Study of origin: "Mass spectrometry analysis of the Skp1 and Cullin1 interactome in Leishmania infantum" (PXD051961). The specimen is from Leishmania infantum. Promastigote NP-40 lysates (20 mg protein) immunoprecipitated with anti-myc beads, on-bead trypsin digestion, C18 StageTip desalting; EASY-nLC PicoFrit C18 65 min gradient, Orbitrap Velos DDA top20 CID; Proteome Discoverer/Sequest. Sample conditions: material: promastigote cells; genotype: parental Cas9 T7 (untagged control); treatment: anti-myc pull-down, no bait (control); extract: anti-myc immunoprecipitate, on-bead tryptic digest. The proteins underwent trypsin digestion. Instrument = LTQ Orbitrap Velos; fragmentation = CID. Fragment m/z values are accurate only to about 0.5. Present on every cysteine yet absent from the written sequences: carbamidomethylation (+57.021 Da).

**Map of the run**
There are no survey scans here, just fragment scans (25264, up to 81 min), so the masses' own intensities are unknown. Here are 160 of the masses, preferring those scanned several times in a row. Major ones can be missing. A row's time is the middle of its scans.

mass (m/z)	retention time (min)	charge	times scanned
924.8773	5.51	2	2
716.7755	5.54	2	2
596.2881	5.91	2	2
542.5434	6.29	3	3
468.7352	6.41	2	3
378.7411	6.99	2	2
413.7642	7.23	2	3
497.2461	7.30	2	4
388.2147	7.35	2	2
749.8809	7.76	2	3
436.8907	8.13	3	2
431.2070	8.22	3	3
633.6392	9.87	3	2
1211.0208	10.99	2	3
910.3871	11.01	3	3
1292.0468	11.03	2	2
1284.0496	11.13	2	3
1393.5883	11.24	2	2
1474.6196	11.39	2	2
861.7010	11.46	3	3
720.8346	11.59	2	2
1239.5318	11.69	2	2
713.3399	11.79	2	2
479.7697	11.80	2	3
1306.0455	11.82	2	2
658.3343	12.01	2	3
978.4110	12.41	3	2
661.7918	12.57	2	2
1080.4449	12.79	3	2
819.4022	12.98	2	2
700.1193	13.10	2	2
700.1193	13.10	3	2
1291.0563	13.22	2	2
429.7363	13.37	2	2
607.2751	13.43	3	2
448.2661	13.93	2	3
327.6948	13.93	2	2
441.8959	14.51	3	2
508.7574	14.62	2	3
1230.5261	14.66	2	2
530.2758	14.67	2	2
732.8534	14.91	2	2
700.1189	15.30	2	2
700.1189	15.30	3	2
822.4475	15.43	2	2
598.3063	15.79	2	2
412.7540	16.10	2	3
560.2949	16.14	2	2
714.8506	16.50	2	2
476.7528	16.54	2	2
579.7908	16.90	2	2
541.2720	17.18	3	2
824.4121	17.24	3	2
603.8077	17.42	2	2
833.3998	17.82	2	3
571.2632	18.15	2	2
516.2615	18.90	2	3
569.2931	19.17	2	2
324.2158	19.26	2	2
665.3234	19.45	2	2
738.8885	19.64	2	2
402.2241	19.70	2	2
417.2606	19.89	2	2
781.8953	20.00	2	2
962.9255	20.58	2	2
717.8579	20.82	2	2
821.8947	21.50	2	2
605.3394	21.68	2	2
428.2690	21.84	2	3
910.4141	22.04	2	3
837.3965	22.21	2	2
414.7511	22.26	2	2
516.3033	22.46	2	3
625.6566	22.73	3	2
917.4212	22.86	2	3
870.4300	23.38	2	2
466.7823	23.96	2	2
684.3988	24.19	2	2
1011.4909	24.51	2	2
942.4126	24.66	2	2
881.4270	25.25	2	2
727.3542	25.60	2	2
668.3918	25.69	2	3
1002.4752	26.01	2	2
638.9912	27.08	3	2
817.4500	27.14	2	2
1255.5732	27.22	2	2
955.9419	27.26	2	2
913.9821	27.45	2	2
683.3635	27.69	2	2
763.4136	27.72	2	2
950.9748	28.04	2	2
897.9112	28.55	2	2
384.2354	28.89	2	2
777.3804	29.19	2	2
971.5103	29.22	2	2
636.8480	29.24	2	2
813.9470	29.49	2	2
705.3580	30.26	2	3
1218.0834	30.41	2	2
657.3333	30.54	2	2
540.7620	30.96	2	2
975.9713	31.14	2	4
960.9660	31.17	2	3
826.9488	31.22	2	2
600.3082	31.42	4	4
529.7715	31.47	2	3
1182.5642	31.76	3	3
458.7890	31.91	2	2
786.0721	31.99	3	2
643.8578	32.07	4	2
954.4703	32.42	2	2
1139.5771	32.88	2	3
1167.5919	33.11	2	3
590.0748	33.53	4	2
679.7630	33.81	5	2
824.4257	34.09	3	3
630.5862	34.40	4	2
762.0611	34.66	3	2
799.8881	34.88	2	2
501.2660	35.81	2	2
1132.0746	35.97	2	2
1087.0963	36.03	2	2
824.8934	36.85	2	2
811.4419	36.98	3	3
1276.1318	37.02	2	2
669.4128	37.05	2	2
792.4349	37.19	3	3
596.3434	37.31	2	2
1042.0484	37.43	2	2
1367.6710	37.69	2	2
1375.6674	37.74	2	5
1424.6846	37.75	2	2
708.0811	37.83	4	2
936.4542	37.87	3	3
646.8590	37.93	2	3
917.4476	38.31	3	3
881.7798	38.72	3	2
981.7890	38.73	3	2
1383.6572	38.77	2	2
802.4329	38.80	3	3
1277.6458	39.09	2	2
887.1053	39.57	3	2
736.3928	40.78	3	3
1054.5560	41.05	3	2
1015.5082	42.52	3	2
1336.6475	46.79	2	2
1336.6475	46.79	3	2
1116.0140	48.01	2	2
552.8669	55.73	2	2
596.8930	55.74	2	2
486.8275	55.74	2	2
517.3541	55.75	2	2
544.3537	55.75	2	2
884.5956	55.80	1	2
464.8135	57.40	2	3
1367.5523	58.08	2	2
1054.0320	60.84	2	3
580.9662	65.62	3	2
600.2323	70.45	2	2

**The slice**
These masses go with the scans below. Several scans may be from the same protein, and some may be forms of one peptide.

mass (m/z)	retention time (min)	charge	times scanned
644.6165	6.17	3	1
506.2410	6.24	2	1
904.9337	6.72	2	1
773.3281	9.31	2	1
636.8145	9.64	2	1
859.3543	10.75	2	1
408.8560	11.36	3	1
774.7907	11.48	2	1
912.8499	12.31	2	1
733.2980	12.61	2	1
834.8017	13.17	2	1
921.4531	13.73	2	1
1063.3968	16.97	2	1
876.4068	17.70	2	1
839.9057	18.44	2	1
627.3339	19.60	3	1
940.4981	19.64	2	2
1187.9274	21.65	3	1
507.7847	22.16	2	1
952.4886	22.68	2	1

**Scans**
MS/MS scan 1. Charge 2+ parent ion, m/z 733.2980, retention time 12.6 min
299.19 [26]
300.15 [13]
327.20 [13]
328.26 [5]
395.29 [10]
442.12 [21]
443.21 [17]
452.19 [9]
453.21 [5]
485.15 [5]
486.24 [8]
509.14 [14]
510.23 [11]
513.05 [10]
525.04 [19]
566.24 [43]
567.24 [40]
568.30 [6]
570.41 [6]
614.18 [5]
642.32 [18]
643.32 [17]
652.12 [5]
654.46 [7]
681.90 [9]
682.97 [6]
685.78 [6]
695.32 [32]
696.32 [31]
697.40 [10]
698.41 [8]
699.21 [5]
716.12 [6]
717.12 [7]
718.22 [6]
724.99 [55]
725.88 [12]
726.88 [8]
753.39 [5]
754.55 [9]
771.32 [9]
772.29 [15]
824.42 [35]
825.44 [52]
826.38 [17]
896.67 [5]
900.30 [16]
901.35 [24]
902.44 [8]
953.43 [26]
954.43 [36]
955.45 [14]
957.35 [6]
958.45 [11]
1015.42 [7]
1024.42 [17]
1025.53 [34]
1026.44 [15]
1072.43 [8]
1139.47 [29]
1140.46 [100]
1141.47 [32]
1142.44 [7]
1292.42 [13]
What it could be: {"YYDAEEEGGGGYR": "almost certain"}
Protein: Probable eukaryotic initiation factor 4A (LINJ_35_3150, A4IBK1)
Marked peaks:
299.19,a2
327.20,b2
395.29,y3
442.12,b3
452.19,y4
485.15,a4
509.14,y5
513.05,y10^2 or b4
566.24,y6
570.41,y11^2
614.18,a5
642.32,b5
695.32,y7
753.39,b6-H2O
771.32,b6
824.42,y8
900.30,b7
953.43,y9
957.35,b8
1024.42,y10
1139.47,y11

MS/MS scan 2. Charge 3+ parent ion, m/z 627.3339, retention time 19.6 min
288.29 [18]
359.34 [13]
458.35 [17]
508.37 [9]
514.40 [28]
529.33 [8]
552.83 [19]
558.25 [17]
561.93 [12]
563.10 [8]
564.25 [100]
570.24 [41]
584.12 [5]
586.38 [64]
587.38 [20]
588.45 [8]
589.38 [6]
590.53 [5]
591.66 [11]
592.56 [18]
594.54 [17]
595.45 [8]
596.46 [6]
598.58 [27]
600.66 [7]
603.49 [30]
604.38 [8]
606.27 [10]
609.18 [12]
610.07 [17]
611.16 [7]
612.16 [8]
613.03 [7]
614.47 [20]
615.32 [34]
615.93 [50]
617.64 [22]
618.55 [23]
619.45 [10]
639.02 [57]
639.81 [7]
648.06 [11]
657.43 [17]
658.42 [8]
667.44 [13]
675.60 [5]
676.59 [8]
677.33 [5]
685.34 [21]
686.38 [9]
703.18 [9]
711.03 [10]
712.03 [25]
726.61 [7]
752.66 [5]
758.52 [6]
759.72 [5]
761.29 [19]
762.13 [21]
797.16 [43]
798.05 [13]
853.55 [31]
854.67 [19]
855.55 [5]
What it could be: {"TAPQESAPAPATTAGAVALR": "almost certain"}
Protein: Probable eukaryotic initiation factor 4A (LINJ_35_3150, A4IBK1)
Marked peaks:
288.29,y2
359.34,y3
458.35,y4
514.40,y11^2
529.33,y5
552.83,b12-H2O^2
561.93,b12^2
586.38,y6
587.38,y6 iso1
598.58,y13^2
603.49,b13-H2O^2
614.47,b6
639.02,b14-H2O^2
648.06,b14^2
657.43,y7
658.42,y7 iso1
667.44,b15-H2O^2 or b7-H2O
676.59,b15^2
677.33,y15^2
685.34,b7
686.38,b7 iso1
712.03,b16^2
758.52,y8
797.16,b18^2
853.55,b19^2 or b9

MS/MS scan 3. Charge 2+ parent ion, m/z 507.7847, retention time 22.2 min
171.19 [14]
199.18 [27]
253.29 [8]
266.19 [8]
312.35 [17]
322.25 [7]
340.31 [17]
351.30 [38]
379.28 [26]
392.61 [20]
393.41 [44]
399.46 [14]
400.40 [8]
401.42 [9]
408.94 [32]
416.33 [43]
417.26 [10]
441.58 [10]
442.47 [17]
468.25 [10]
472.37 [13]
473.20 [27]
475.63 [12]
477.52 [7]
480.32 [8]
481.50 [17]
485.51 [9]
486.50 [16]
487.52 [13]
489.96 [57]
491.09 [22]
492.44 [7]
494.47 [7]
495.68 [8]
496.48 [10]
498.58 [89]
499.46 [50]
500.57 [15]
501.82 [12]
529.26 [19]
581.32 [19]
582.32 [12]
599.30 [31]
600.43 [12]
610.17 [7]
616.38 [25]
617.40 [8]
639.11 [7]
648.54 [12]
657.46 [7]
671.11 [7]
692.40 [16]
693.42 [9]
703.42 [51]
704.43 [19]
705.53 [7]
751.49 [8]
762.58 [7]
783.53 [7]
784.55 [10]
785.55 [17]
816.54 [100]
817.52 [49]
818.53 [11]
What it could be: {"VVISSIYPH": "almost certain"}
Protein: RNA-binding_protein_-_putative (LINF_270028100, A0A6L0XM44)
Marked peaks:
171.19,a2
199.18,b2
253.29,y2
312.35,b3
399.46,b4
408.94,y7^2
416.33,y3
417.26,y3 iso1
468.25,b5-H2O
486.50,b5
498.58,precursor-H2O^2
529.26,y4
599.30,b6
600.43,b6 iso1
616.38,y5
617.40,y5 iso1
703.42,y6
704.43,y6 iso1
762.58,b7
816.54,y7
817.52,y7 iso1

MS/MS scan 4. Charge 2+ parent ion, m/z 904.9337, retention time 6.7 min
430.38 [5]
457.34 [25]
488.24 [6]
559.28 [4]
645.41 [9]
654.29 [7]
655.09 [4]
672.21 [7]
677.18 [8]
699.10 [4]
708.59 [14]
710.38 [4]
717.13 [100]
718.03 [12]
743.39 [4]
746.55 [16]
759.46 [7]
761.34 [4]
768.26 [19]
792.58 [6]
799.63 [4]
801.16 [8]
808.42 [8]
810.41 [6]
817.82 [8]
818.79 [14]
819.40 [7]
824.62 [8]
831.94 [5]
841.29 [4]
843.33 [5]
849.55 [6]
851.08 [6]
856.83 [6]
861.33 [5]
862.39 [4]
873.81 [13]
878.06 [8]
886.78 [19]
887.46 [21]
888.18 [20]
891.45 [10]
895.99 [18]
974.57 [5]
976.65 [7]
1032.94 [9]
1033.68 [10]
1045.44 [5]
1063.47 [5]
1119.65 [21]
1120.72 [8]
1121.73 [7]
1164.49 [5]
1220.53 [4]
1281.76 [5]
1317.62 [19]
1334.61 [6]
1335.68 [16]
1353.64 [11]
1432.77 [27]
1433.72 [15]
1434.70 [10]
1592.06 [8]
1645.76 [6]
What it could be: {"SSTTPSESGGTATSTPAAAK": "almost certain"}
Protein: Tubulin-tyrsoine ligase-like protein (LINJ_11_0400, A4HUV1)
Marked peaks:
457.34,y5
645.41,y7
717.13,y16^2
746.55,y8
759.46,b8-H2O
891.45,b10
895.99,precursor-H2O^2
974.57,b11-H2O
1045.44,b12-H2O
1063.47,b12
1119.65,y13
1120.72,y13 iso1
1164.49,b13
1317.62,y15-H2O
1334.61,b15-H2O
1335.68,y15
1432.77,y16
1433.72,y16 iso1
1645.76,b19-NH3

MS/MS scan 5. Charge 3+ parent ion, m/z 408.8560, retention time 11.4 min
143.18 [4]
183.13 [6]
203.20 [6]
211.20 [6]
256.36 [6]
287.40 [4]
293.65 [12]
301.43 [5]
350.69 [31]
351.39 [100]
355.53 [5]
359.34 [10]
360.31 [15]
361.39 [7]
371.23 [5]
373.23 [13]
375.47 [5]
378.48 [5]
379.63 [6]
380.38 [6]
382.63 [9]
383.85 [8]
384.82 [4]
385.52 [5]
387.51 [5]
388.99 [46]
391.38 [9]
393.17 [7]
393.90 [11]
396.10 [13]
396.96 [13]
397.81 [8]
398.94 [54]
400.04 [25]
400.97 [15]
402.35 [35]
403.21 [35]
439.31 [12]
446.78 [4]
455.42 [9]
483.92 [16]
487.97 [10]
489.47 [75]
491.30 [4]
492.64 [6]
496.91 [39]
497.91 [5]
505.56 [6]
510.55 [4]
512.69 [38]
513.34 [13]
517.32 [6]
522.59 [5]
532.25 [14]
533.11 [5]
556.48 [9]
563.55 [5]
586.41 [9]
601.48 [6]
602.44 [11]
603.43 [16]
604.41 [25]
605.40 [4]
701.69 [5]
What it could be: {"LGHSDEFYEK": "highly likely"}
Protein: 60S_ribosomal_protein_-_putative (LINF_140006400, A0A6L0WVQ8)
Marked peaks:
143.18,a2
293.65,y4^2
393.90,b7^2
403.21,precursor-H2O^3
439.31,y3
556.48,y9^2
586.41,y4

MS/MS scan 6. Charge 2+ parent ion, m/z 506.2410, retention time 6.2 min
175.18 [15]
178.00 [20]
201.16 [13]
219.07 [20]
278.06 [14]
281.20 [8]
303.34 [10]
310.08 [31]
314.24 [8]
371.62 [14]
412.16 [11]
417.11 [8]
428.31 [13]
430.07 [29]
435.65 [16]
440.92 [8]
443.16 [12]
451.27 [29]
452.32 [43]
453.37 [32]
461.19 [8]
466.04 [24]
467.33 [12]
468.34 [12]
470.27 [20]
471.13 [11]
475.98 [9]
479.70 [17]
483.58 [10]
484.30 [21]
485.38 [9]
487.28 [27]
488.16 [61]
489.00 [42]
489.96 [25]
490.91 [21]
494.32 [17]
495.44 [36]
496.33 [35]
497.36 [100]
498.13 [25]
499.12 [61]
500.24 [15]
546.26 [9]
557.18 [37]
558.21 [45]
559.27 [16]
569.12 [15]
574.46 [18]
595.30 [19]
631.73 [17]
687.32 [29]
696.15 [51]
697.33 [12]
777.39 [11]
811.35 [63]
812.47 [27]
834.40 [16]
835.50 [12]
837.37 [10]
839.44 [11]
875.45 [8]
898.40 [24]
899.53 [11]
What it could be: {"ISDTEYQR": "almost certain"}
Protein: Probable eukaryotic initiation factor 4A (LINJ_35_3150, A4IBK1)
Marked peaks:
175.18,y1
201.16,b2
417.11,b4
466.04,y3
497.36,precursor-H2O^2
546.26,b5
595.30,y4
696.15,y5
697.33,y5 iso1
811.35,y6
812.47,y6 iso1
837.37,b7
898.40,y7
899.53,y7 iso1

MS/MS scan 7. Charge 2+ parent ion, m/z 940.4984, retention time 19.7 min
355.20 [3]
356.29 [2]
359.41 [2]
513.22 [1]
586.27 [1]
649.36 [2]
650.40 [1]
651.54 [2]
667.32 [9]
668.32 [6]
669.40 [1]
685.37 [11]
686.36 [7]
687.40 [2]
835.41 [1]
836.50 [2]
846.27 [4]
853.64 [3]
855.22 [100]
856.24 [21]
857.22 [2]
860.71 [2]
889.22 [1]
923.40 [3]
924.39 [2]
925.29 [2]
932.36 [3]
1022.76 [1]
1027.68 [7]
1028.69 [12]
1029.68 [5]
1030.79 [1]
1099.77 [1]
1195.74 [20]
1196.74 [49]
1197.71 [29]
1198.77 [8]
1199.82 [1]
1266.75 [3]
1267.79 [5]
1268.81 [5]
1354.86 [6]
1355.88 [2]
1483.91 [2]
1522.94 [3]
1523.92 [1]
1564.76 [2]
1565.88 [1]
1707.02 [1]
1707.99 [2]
What it could be: {"TAPQESAPAPATTAGAVALR": "highly likely"}
Protein: Probable eukaryotic initiation factor 4A (LINJ_35_3150, A4IBK1)
Marked peaks:
667.32,b7-H2O
685.37,b7
835.41,b9-H2O
836.50,b9-NH3
1027.68,y11
1195.74,y13
1266.75,y14

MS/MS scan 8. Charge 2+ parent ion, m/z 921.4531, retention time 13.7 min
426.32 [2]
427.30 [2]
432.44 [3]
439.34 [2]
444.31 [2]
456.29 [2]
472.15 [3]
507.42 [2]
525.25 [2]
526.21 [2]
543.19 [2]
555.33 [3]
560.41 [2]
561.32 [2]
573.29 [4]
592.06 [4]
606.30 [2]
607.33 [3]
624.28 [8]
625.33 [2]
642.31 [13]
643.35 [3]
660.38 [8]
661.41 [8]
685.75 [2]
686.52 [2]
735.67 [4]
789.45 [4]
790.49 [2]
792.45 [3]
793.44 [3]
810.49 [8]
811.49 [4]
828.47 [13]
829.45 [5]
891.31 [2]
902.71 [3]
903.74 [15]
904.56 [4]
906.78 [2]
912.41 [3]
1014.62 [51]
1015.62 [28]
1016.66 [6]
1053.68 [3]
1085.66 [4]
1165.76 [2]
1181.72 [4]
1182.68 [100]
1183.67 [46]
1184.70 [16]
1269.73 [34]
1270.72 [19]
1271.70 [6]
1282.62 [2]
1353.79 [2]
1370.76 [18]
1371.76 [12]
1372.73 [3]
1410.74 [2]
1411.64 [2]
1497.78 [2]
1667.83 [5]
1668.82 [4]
What it could be: {"AGEDVTSPAPQQTQSGIR": "almost certain"}
Protein: Probable eukaryotic initiation factor 4A (LINJ_35_3150, A4IBK1)
Marked peaks:
432.44,y4
472.15,b5
555.33,b6-H2O
560.41,y5
573.29,b6
592.06,y11^2
642.31,b7-H2O
660.38,b7
661.41,y6
735.67,y14^2
789.45,y7
790.49,y7 iso1
810.49,b9-H2O
811.49,b9-H2O iso1
828.47,b9
829.45,b9 iso1
1014.62,y9
1015.62,y9 iso1
1053.68,b11
1085.66,y10
1181.72,b12
1182.68,y11
1183.67,y11 iso1
1269.73,y12
1270.72,y12 iso1
1282.62,b13
1370.76,y13
1371.76,y13 iso1
1410.74,b14
1497.78,b15
1667.83,b17
1668.82,b17 iso1

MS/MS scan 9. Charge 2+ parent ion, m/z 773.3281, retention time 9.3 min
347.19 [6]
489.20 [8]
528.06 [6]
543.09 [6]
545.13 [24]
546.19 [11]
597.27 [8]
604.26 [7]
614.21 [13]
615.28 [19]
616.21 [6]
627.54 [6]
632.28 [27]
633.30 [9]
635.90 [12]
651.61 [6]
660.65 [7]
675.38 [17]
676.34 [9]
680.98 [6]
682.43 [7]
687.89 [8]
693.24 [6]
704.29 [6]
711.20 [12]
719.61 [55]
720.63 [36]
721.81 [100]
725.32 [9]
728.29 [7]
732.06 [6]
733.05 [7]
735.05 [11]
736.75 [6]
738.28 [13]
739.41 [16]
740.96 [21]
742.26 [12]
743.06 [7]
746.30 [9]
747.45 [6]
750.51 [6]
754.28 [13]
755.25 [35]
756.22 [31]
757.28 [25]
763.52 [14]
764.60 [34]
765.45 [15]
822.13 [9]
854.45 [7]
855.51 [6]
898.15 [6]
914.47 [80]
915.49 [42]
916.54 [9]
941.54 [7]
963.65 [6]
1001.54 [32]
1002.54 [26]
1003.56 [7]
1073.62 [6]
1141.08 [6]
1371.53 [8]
What it could be: {"DEDNASPAAADAAGDR": "almost certain"}
Protein: Probable eukaryotic initiation factor 4A (LINJ_35_3150, A4IBK1)
Marked peaks:
347.19,y3
489.20,y5
545.13,b5
546.19,b5 iso1
614.21,b6-H2O
615.28,b6-NH3
616.21,b6-NH3 iso1
632.28,b6
633.30,b6 iso1
675.38,y7
676.34,y7 iso1
711.20,b7-H2O
728.29,y8-H2O
746.30,y8
764.60,precursor-H2O^2
854.45,b9-NH3
914.47,y10
915.49,y10 iso1
1001.54,y11
1002.54,y11 iso1
1371.53,b15

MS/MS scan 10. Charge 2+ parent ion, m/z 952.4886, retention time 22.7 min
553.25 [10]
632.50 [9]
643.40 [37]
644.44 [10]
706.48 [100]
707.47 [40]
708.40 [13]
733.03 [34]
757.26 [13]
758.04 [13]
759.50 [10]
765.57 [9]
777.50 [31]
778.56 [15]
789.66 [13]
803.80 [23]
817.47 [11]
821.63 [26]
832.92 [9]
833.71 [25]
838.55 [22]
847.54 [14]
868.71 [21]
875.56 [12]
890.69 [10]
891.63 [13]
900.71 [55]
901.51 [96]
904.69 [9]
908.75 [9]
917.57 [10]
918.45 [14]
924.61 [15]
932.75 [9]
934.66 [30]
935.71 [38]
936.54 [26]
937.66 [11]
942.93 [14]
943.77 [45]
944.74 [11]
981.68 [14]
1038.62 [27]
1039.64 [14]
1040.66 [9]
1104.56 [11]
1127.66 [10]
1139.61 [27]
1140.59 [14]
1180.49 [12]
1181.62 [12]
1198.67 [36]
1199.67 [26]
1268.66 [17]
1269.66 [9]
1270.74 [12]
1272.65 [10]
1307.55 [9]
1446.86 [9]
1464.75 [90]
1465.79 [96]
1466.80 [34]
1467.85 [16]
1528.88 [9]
What it could be: {"APASLPVETGGFAPPAHER": "almost certain"}
Protein: Probable eukaryotic initiation factor 4A (LINJ_35_3150, A4IBK1)
Marked peaks:
706.48,y6
707.47,y6 iso1
733.03,y14^2
765.57,b8
777.50,y7
778.56,y7 iso1
789.66,y15^2
838.55,a9
868.71,y17^2
924.61,y8
943.77,precursor-H2O^2
981.68,y9
1038.62,y10
1039.64,y10 iso1
1127.66,b12
1139.61,y11
1140.59,y11 iso1
1198.67,b13
1199.67,b13 iso1
1268.66,y12
1269.66,y12 iso1
1464.75,y14
1465.79,y14 iso1

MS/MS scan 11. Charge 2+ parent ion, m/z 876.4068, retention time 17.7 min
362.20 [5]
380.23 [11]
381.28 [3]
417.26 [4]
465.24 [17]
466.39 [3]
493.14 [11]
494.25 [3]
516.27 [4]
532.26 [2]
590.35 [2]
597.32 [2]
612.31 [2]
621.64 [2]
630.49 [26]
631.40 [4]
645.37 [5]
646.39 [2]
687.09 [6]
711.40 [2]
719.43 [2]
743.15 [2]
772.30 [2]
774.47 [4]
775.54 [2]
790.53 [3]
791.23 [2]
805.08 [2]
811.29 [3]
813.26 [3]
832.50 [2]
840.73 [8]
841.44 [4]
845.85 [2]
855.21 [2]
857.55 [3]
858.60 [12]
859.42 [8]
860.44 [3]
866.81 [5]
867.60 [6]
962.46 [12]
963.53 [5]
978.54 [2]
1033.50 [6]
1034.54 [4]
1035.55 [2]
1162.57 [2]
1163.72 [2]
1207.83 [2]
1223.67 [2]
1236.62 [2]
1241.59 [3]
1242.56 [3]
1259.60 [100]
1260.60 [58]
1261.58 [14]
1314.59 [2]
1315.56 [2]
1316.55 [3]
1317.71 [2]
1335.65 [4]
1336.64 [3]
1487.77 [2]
What it could be: {"YTDIPEASTEEVNQR": "almost certain"}
Protein: Large ribosomal subunit protein mL43 (LINF_310022800, A0A6L0XVW8)
Marked peaks:
362.20,b3-H2O
380.23,b3
381.28,b3 iso1
417.26,y3
465.24,a4
493.14,b4
494.25,b4 iso1
516.27,y4
590.35,b5
630.49,y11^2
645.37,y5
646.39,y5 iso1
687.09,y12^2
774.47,y6
775.54,y6 iso1
790.53,b7
857.55,y7-H2O
867.60,precursor-H2O^2
962.46,y8
963.53,y8 iso1
1033.50,y9
1034.54,y9 iso1
1162.57,y10
1163.72,y10 iso1
1236.62,b11
1241.59,y11-H2O
1242.56,y11-NH3
1259.60,y11
1260.60,y11 iso1
1335.65,b12
1336.64,b12 iso1
1487.77,y13

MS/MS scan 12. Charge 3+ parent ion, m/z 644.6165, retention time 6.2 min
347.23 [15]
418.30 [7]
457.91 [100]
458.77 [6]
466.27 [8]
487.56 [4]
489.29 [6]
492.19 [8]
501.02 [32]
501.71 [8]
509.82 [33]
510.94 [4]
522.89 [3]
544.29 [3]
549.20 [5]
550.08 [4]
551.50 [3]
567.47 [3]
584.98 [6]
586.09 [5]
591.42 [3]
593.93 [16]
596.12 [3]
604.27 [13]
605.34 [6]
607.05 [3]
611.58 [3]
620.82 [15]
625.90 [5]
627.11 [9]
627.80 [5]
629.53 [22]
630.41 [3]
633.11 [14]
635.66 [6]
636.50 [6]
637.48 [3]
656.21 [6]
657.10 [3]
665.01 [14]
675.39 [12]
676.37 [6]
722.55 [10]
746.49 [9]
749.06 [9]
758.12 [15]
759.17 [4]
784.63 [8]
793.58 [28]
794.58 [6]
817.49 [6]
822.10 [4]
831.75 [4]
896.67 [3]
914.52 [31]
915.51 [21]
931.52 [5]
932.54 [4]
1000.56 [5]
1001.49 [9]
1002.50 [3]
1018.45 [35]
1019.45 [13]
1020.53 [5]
Against scan 9, the neutral mass is about 386.19 Da heavier. Shared peaks include that scan's y3, y5, y7, y8, y10 and y11. Moved by the same mass: scan 9's b5 to 931.52 (b8 here), b6 to 1018.45 (b9 here).
What it could be: {"ETRDEDNASPAAADAAGDR": "almost certain"}
Protein: Probable eukaryotic initiation factor 4A (LINJ_35_3150, A4IBK1)
Marked peaks:
347.23,y3
418.30,y4
457.91,y10^2
466.27,b8^2
489.29,y5
501.02,b9-H2O^2 or y11^2
509.82,b9^2
593.93,b11^2 or y13^2
604.27,y6
605.34,y6 iso1
629.53,b12^2
665.01,b13^2
675.39,y7
676.37,y7 iso1
722.55,b14^2
746.49,y8
749.06,b15-H2O^2
758.12,b15^2
784.63,b16-H2O^2
793.58,b16^2
817.49,y9
822.10,b17^2
914.52,y10
915.51,y10 iso1
931.52,b8
1001.49,y11
1002.50,y11 iso1
1018.45,b9
1019.45,b9 iso1

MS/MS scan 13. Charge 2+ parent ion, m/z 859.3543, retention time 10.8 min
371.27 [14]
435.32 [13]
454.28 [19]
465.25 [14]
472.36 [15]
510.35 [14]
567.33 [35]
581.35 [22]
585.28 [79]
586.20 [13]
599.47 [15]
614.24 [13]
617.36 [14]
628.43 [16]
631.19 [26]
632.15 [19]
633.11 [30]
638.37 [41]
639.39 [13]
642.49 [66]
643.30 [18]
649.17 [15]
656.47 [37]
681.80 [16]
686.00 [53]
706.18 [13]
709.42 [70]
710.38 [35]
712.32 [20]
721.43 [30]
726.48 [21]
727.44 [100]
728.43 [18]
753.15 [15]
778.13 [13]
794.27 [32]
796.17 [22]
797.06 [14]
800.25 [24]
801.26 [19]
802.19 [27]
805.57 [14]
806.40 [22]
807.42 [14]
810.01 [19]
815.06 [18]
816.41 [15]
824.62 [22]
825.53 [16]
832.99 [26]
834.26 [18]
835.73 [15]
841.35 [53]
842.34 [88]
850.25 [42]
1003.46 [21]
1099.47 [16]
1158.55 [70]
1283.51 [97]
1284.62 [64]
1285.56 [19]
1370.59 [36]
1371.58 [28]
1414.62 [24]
What it could be: {"YLASPSSCSSSDGDER": "highly likely"}
Protein: Hypothetical_protein_-_conserved (LINF_260021000, A0A6L0XRS3)
Marked peaks:
435.32,b4
642.49,y12^2
686.00,y13^2
706.18,b7
721.43,y14^2
778.13,y15^2
850.25,precursor-H2O^2
1099.47,y10
1283.51,y12
1284.62,y12 iso1
1370.59,y13
1371.58,y13 iso1
1414.62,b14

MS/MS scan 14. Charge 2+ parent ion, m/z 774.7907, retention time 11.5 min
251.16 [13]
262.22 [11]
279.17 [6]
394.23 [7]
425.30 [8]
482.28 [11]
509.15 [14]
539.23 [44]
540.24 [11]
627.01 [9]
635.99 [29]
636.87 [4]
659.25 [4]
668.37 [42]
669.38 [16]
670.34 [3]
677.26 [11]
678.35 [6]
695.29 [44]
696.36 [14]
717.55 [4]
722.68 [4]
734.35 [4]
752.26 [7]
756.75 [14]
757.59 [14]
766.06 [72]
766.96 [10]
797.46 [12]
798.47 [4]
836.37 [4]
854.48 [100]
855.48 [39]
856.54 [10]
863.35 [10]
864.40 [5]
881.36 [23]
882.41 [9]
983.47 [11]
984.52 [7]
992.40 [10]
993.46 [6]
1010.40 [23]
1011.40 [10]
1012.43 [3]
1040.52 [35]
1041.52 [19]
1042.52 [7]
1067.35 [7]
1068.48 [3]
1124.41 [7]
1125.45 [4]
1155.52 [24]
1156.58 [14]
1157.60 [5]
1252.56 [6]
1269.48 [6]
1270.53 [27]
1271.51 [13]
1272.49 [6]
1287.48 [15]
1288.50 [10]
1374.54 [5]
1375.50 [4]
What it could be: {"DYDDGEGEEGGYSR": "almost certain"}
Protein: Probable eukaryotic initiation factor 4A (LINJ_35_3150, A4IBK1)
Marked peaks:
251.16,a2
262.22,y2
279.17,b2
394.23,b3
425.30,y3
482.28,y4
509.15,b4
539.23,y5
540.24,y5 iso1
627.01,y12-H2O^2
635.99,y12^2
668.37,y6
669.38,y6 iso1
677.26,b6-H2O
678.35,b6-H2O iso1
695.29,b6
696.36,b6 iso1
717.55,y13^2
734.35,b7-H2O
752.26,b7
766.06,precursor-H2O^2
797.46,y7
798.47,y7 iso1
836.37,y8-H2O
854.48,y8
855.48,y8 iso1
863.35,b8-H2O
864.40,b8-H2O iso1
881.36,b8
882.41,b8 iso1
983.47,y9
984.52,y9 iso1
992.40,b9-H2O
993.46,b9-H2O iso1
1010.40,b9
1011.40,b9 iso1
1040.52,y10
1041.52,y10 iso1
1067.35,b10
1068.48,b10 iso1
1124.41,b11
1125.45,b11 iso1
1155.52,y11
1156.58,y11 iso1
1252.56,y12-H2O
1269.48,b12-H2O
1270.53,y12
1271.51,y12 iso1
1287.48,b12
1288.50,b12 iso1
1374.54,b13
1375.50,b13 iso1

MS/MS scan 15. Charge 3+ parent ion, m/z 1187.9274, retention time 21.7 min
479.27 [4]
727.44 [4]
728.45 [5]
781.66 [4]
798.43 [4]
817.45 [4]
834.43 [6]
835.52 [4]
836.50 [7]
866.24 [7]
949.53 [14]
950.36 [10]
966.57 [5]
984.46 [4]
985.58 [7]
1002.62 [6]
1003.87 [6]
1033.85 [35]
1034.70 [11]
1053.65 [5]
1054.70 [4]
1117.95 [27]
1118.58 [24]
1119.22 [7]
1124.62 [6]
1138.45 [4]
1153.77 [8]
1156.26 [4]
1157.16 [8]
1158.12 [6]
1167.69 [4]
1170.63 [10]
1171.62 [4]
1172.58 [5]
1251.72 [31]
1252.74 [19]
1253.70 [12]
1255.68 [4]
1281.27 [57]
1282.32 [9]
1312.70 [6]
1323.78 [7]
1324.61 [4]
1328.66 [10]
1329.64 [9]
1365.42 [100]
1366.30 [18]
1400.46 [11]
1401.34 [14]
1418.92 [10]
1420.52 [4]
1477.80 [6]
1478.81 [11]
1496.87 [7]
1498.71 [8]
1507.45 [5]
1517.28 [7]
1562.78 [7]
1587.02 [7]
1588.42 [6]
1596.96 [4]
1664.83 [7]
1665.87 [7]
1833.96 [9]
What it could be: {"ACASNASTAPAPASAPAPAPAPAPAAAPTPASAPVSAPEK": "highly likely"}
Protein: Probable eukaryotic initiation factor 4A (LINJ_35_3150, A4IBK1)
Marked peaks:
727.44,y7
798.43,y8
834.43,b9
949.53,y21^2
984.46,b11-H2O
1002.62,b11
1033.85,y23^2
1053.65,y11
1117.95,y25^2
1156.26,b27^2
1170.63,b13
1171.62,b13 iso1
1251.72,y13
1252.74,y13 iso1
1328.66,b15
1329.64,b15 iso1
1400.46,y32^2
1478.81,b17-H2O
1496.87,b17
1507.45,b35-H2O^2
1664.83,b19
1665.87,y38^2

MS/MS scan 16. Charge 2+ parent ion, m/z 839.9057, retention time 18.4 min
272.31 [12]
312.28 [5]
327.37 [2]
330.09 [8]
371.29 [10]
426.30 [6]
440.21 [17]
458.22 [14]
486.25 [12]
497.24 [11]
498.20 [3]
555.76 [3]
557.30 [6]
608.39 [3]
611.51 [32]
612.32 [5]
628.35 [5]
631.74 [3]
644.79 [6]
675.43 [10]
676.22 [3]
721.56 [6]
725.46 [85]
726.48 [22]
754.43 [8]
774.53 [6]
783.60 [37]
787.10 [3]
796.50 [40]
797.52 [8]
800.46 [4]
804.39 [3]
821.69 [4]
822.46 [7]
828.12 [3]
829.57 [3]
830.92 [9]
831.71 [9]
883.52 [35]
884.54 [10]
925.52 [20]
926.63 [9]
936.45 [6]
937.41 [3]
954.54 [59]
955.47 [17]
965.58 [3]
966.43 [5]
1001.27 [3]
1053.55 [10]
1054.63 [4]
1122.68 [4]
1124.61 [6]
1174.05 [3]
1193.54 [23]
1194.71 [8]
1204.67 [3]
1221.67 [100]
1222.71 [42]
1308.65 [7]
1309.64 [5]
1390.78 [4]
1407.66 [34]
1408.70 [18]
What it could be: {"(ac)-ADTQPAQEAPAADVPR": "almost certain"}
Protein: Small ribosomal subunit protein uS5 (LINF_190005400, A0A6L0XIU7)
Marked peaks:
272.31,y2
312.28,b3-H2O
330.09,b3
371.29,y3
440.21,b4-H2O
458.22,b4
486.25,y4
557.30,y5
608.39,b6-H2O
611.51,y12^2
628.35,y6
675.43,y13^2
725.46,y7
726.48,y7 iso1
754.43,b7
783.60,y15^2
796.50,y8
797.52,y8 iso1
830.92,precursor-H2O^2
883.52,b8
884.54,b8 iso1
925.52,y9
926.63,y9 iso1
936.45,b9-H2O
954.54,b9
955.47,b9 iso1
1053.55,y10
1054.63,y10 iso1
1122.68,b11
1124.61,y11
1193.54,b12
1194.71,b12 iso1
1204.67,y12-NH3
1221.67,y12
1222.71,y12 iso1
1308.65,b13
1309.64,b13 iso1
1390.78,b14-NH3
1407.66,b14
1408.70,b14 iso1

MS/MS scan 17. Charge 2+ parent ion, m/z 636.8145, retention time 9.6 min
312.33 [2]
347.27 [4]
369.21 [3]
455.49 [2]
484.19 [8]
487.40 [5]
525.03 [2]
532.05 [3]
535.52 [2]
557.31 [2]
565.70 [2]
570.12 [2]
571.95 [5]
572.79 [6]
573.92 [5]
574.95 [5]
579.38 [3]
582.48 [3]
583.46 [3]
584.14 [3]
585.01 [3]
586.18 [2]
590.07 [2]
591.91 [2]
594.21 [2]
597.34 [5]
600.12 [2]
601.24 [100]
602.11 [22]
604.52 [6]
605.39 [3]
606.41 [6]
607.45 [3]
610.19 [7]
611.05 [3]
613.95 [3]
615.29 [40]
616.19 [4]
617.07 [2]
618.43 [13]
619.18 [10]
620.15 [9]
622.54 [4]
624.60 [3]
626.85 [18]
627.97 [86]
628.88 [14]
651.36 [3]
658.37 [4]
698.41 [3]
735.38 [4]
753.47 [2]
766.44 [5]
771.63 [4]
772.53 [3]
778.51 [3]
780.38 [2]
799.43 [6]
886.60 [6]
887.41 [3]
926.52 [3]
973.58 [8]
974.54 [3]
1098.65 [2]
What it could be: {"EGISSTTIHGDR": "almost certain"}
Protein: Probable eukaryotic initiation factor 4A (LINJ_35_3150, A4IBK1)
Marked peaks:
347.27,y3
369.21,b4-H2O
484.19,y4
557.31,b6-H2O
579.38,y5-H2O
597.34,y5
627.97,precursor-H2O^2
658.37,b7-H2O
698.41,y6
799.43,y7
886.60,y8
887.41,y8 iso1
926.52,b9
973.58,y9
974.54,y9 iso1
1098.65,b11

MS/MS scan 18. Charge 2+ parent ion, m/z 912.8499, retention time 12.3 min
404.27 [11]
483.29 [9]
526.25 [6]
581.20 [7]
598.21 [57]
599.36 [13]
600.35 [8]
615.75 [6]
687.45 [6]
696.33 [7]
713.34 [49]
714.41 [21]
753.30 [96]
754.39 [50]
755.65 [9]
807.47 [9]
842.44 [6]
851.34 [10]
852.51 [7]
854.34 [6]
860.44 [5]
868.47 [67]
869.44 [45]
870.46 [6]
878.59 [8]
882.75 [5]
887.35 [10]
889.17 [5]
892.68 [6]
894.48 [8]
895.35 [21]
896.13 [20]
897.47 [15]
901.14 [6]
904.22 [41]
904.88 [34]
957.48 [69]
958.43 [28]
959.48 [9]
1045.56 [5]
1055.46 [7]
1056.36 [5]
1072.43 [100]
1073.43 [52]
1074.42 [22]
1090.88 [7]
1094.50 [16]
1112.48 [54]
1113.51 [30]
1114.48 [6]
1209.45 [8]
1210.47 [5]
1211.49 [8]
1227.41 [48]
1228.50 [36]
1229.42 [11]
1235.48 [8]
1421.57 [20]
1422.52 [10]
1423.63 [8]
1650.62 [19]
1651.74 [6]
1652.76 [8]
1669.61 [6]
What it could be: {"RYYDDEDDYGEGGDR": "almost certain"}
Protein: Probable eukaryotic initiation factor 4A (LINJ_35_3150, A4IBK1)
Marked peaks:
404.27,y4
483.29,b3
581.20,b4-NH3
598.21,b4
599.36,b4 iso1
696.33,b5-NH3
713.34,b5
714.41,b5 iso1
753.30,y7
754.39,y7 iso1
842.44,b6
851.34,y8-NH3
868.47,y8
869.44,y8 iso1
904.22,precursor-H2O^2
957.48,b7
958.43,b7 iso1
1055.46,b8-NH3
1056.36,b8-NH3 iso1
1072.43,b8
1073.43,b8 iso1
1094.50,y10-H2O
1112.48,y10
1113.51,y10 iso1
1209.45,y11-H2O
1227.41,y11
1228.50,y11 iso1
1235.48,b9
1421.57,b11
1422.52,b11 iso1
1650.62,b14
1651.74,b14 iso1

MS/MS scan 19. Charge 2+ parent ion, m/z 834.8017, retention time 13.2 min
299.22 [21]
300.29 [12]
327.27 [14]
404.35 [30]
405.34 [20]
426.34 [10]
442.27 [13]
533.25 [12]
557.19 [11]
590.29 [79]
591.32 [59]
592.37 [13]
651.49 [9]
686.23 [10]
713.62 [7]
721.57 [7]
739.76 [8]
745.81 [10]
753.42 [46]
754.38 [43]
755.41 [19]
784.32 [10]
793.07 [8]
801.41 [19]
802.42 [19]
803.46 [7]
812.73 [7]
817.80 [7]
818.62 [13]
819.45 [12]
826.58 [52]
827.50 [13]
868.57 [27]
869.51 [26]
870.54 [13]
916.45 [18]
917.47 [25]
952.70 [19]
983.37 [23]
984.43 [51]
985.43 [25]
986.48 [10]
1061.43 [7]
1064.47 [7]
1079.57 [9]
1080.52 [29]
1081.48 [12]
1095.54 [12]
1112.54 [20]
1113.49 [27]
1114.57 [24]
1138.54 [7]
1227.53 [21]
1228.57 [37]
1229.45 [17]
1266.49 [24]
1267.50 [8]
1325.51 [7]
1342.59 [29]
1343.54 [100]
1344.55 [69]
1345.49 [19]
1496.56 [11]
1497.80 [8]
Relative to scan 18, the neutral mass is about 156.10 Da lighter. Shared peaks include that scan's y4, y7, y8, y10 and y11. Shifted by that mass: that scan's b3 to 327.27 (b2 here), b4 to 442.27 (b3 here), b6 to 686.23 (b5 here), b7 to 801.41 (b6 here), b8 to 916.45 (b7 here).
What it could be: {"YYDDEDDYGEGGDR": "almost certain"}
Protein: Probable eukaryotic initiation factor 4A (LINJ_35_3150, A4IBK1)
Marked peaks:
299.22,a2
327.27,b2
404.35,y4
442.27,b3
533.25,y5
557.19,b4 or y10^2
590.29,y6
686.23,b5
753.42,y7
784.32,b6-NH3
801.41,b6
868.57,y8
916.45,b7
983.37,y9
1061.43,b8-H2O
1079.57,b8
1095.54,y10-NH3
1112.54,y10
1227.53,y11
1325.51,y12-NH3
1342.59,y12

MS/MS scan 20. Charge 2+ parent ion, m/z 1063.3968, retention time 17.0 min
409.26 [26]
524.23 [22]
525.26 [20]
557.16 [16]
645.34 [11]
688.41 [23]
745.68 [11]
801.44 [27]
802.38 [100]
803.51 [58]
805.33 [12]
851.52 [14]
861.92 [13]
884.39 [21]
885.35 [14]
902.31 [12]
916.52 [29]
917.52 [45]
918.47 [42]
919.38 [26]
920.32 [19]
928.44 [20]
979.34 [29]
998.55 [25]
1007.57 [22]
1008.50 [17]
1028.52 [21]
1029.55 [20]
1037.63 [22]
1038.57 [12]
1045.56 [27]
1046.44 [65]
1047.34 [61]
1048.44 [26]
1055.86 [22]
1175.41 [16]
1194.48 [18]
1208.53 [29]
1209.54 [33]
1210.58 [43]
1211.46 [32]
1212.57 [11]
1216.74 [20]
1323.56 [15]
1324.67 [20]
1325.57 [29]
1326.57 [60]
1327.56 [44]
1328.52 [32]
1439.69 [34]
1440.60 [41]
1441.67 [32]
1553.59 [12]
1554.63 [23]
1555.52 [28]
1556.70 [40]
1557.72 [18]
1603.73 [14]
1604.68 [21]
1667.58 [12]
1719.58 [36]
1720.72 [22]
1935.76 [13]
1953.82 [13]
What it could be: {"GGGTGNEDDDYEDGGYDAYR": "almost certain"}
Protein: Probable eukaryotic initiation factor 4A (LINJ_35_3150, A4IBK1)
Marked peaks:
409.26,y3
524.23,y4
688.41,b8
801.44,y7
916.52,y8
1028.52,y9-NH3
1045.56,y9
1208.53,y10
1210.58,b12
1211.46,b12 iso1
1323.56,y11
1325.57,b13
1439.69,b15
1553.59,y13

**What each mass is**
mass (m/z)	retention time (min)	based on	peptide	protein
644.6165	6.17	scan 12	ETRDEDNASPAAADAAGDR	Probable eukaryotic initiation factor 4A (A4IBK1)
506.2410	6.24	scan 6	ISDTEYQR	Probable eukaryotic initiation factor 4A (A4IBK1)
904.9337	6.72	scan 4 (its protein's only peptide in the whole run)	SSTTPSESGGTATSTPAAAK	Tubulin-tyrsoine ligase-like protein (A4HUV1) (rests on one peptide)
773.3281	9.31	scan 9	DEDNASPAAADAAGDR	Probable eukaryotic initiation factor 4A (A4IBK1)
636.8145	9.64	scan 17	EGISSTTIHGDR	Probable eukaryotic initiation factor 4A (A4IBK1)
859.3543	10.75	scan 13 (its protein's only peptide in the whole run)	YLASPSSCSSSDGDER	Hypothetical_protein_-_conserved (A0A6L0XRS3) (rests on one peptide)
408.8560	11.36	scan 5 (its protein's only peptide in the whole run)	LGHSDEFYEK	60S_ribosomal_protein_-_putative (A0A6L0WVQ8) (rests on one peptide)
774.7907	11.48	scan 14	DYDDGEGEEGGYSR	Probable eukaryotic initiation factor 4A (A4IBK1)
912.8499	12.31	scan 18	RYYDDEDDYGEGGDR	Probable eukaryotic initiation factor 4A (A4IBK1)
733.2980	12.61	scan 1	YYDAEEEGGGGYR	Probable eukaryotic initiation factor 4A (A4IBK1)
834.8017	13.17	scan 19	YYDDEDDYGEGGDR	Probable eukaryotic initiation factor 4A (A4IBK1)
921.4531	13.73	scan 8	AGEDVTSPAPQQTQSGIR	Probable eukaryotic initiation factor 4A (A4IBK1)
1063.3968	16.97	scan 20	GGGTGNEDDDYEDGGYDAYR	Probable eukaryotic initiation factor 4A (A4IBK1)
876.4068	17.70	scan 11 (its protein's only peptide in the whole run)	YTDIPEASTEEVNQR	Large ribosomal subunit protein mL43 (A0A6L0XVW8) (rests on one peptide)
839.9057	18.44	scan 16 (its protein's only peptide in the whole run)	(ac)-ADTQPAQEAPAADVPR	Small ribosomal subunit protein uS5 (A0A6L0XIU7) (rests on one peptide)
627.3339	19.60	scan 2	TAPQESAPAPATTAGAVALR	Probable eukaryotic initiation factor 4A (A4IBK1)
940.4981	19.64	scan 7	TAPQESAPAPATTAGAVALR	Probable eukaryotic initiation factor 4A (A4IBK1)
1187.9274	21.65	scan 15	ACASNASTAPAPASAPAPAPAPAPAAAPTPASAPVSAPEK	Probable eukaryotic initiation factor 4A (A4IBK1)
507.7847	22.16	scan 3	VVISSIYPH	RNA-binding_protein_-_putative (A0A6L0XM44)
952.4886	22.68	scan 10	APASLPVETGGFAPPAHER	Probable eukaryotic initiation factor 4A (A4IBK1)

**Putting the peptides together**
- Scans 1, 2, 6, 7, 8, 9, 10, 12, 14, 15, 17, 18, 19 and 20: 13 peptides of Probable eukaryotic initiation factor 4A (LINJ_35_3150, A4IBK1). These scans cover residues 9-16, 100-177, 223-235, 238-251, 277-311, 375-394, 403-420 and 744-755 of its 924 residues.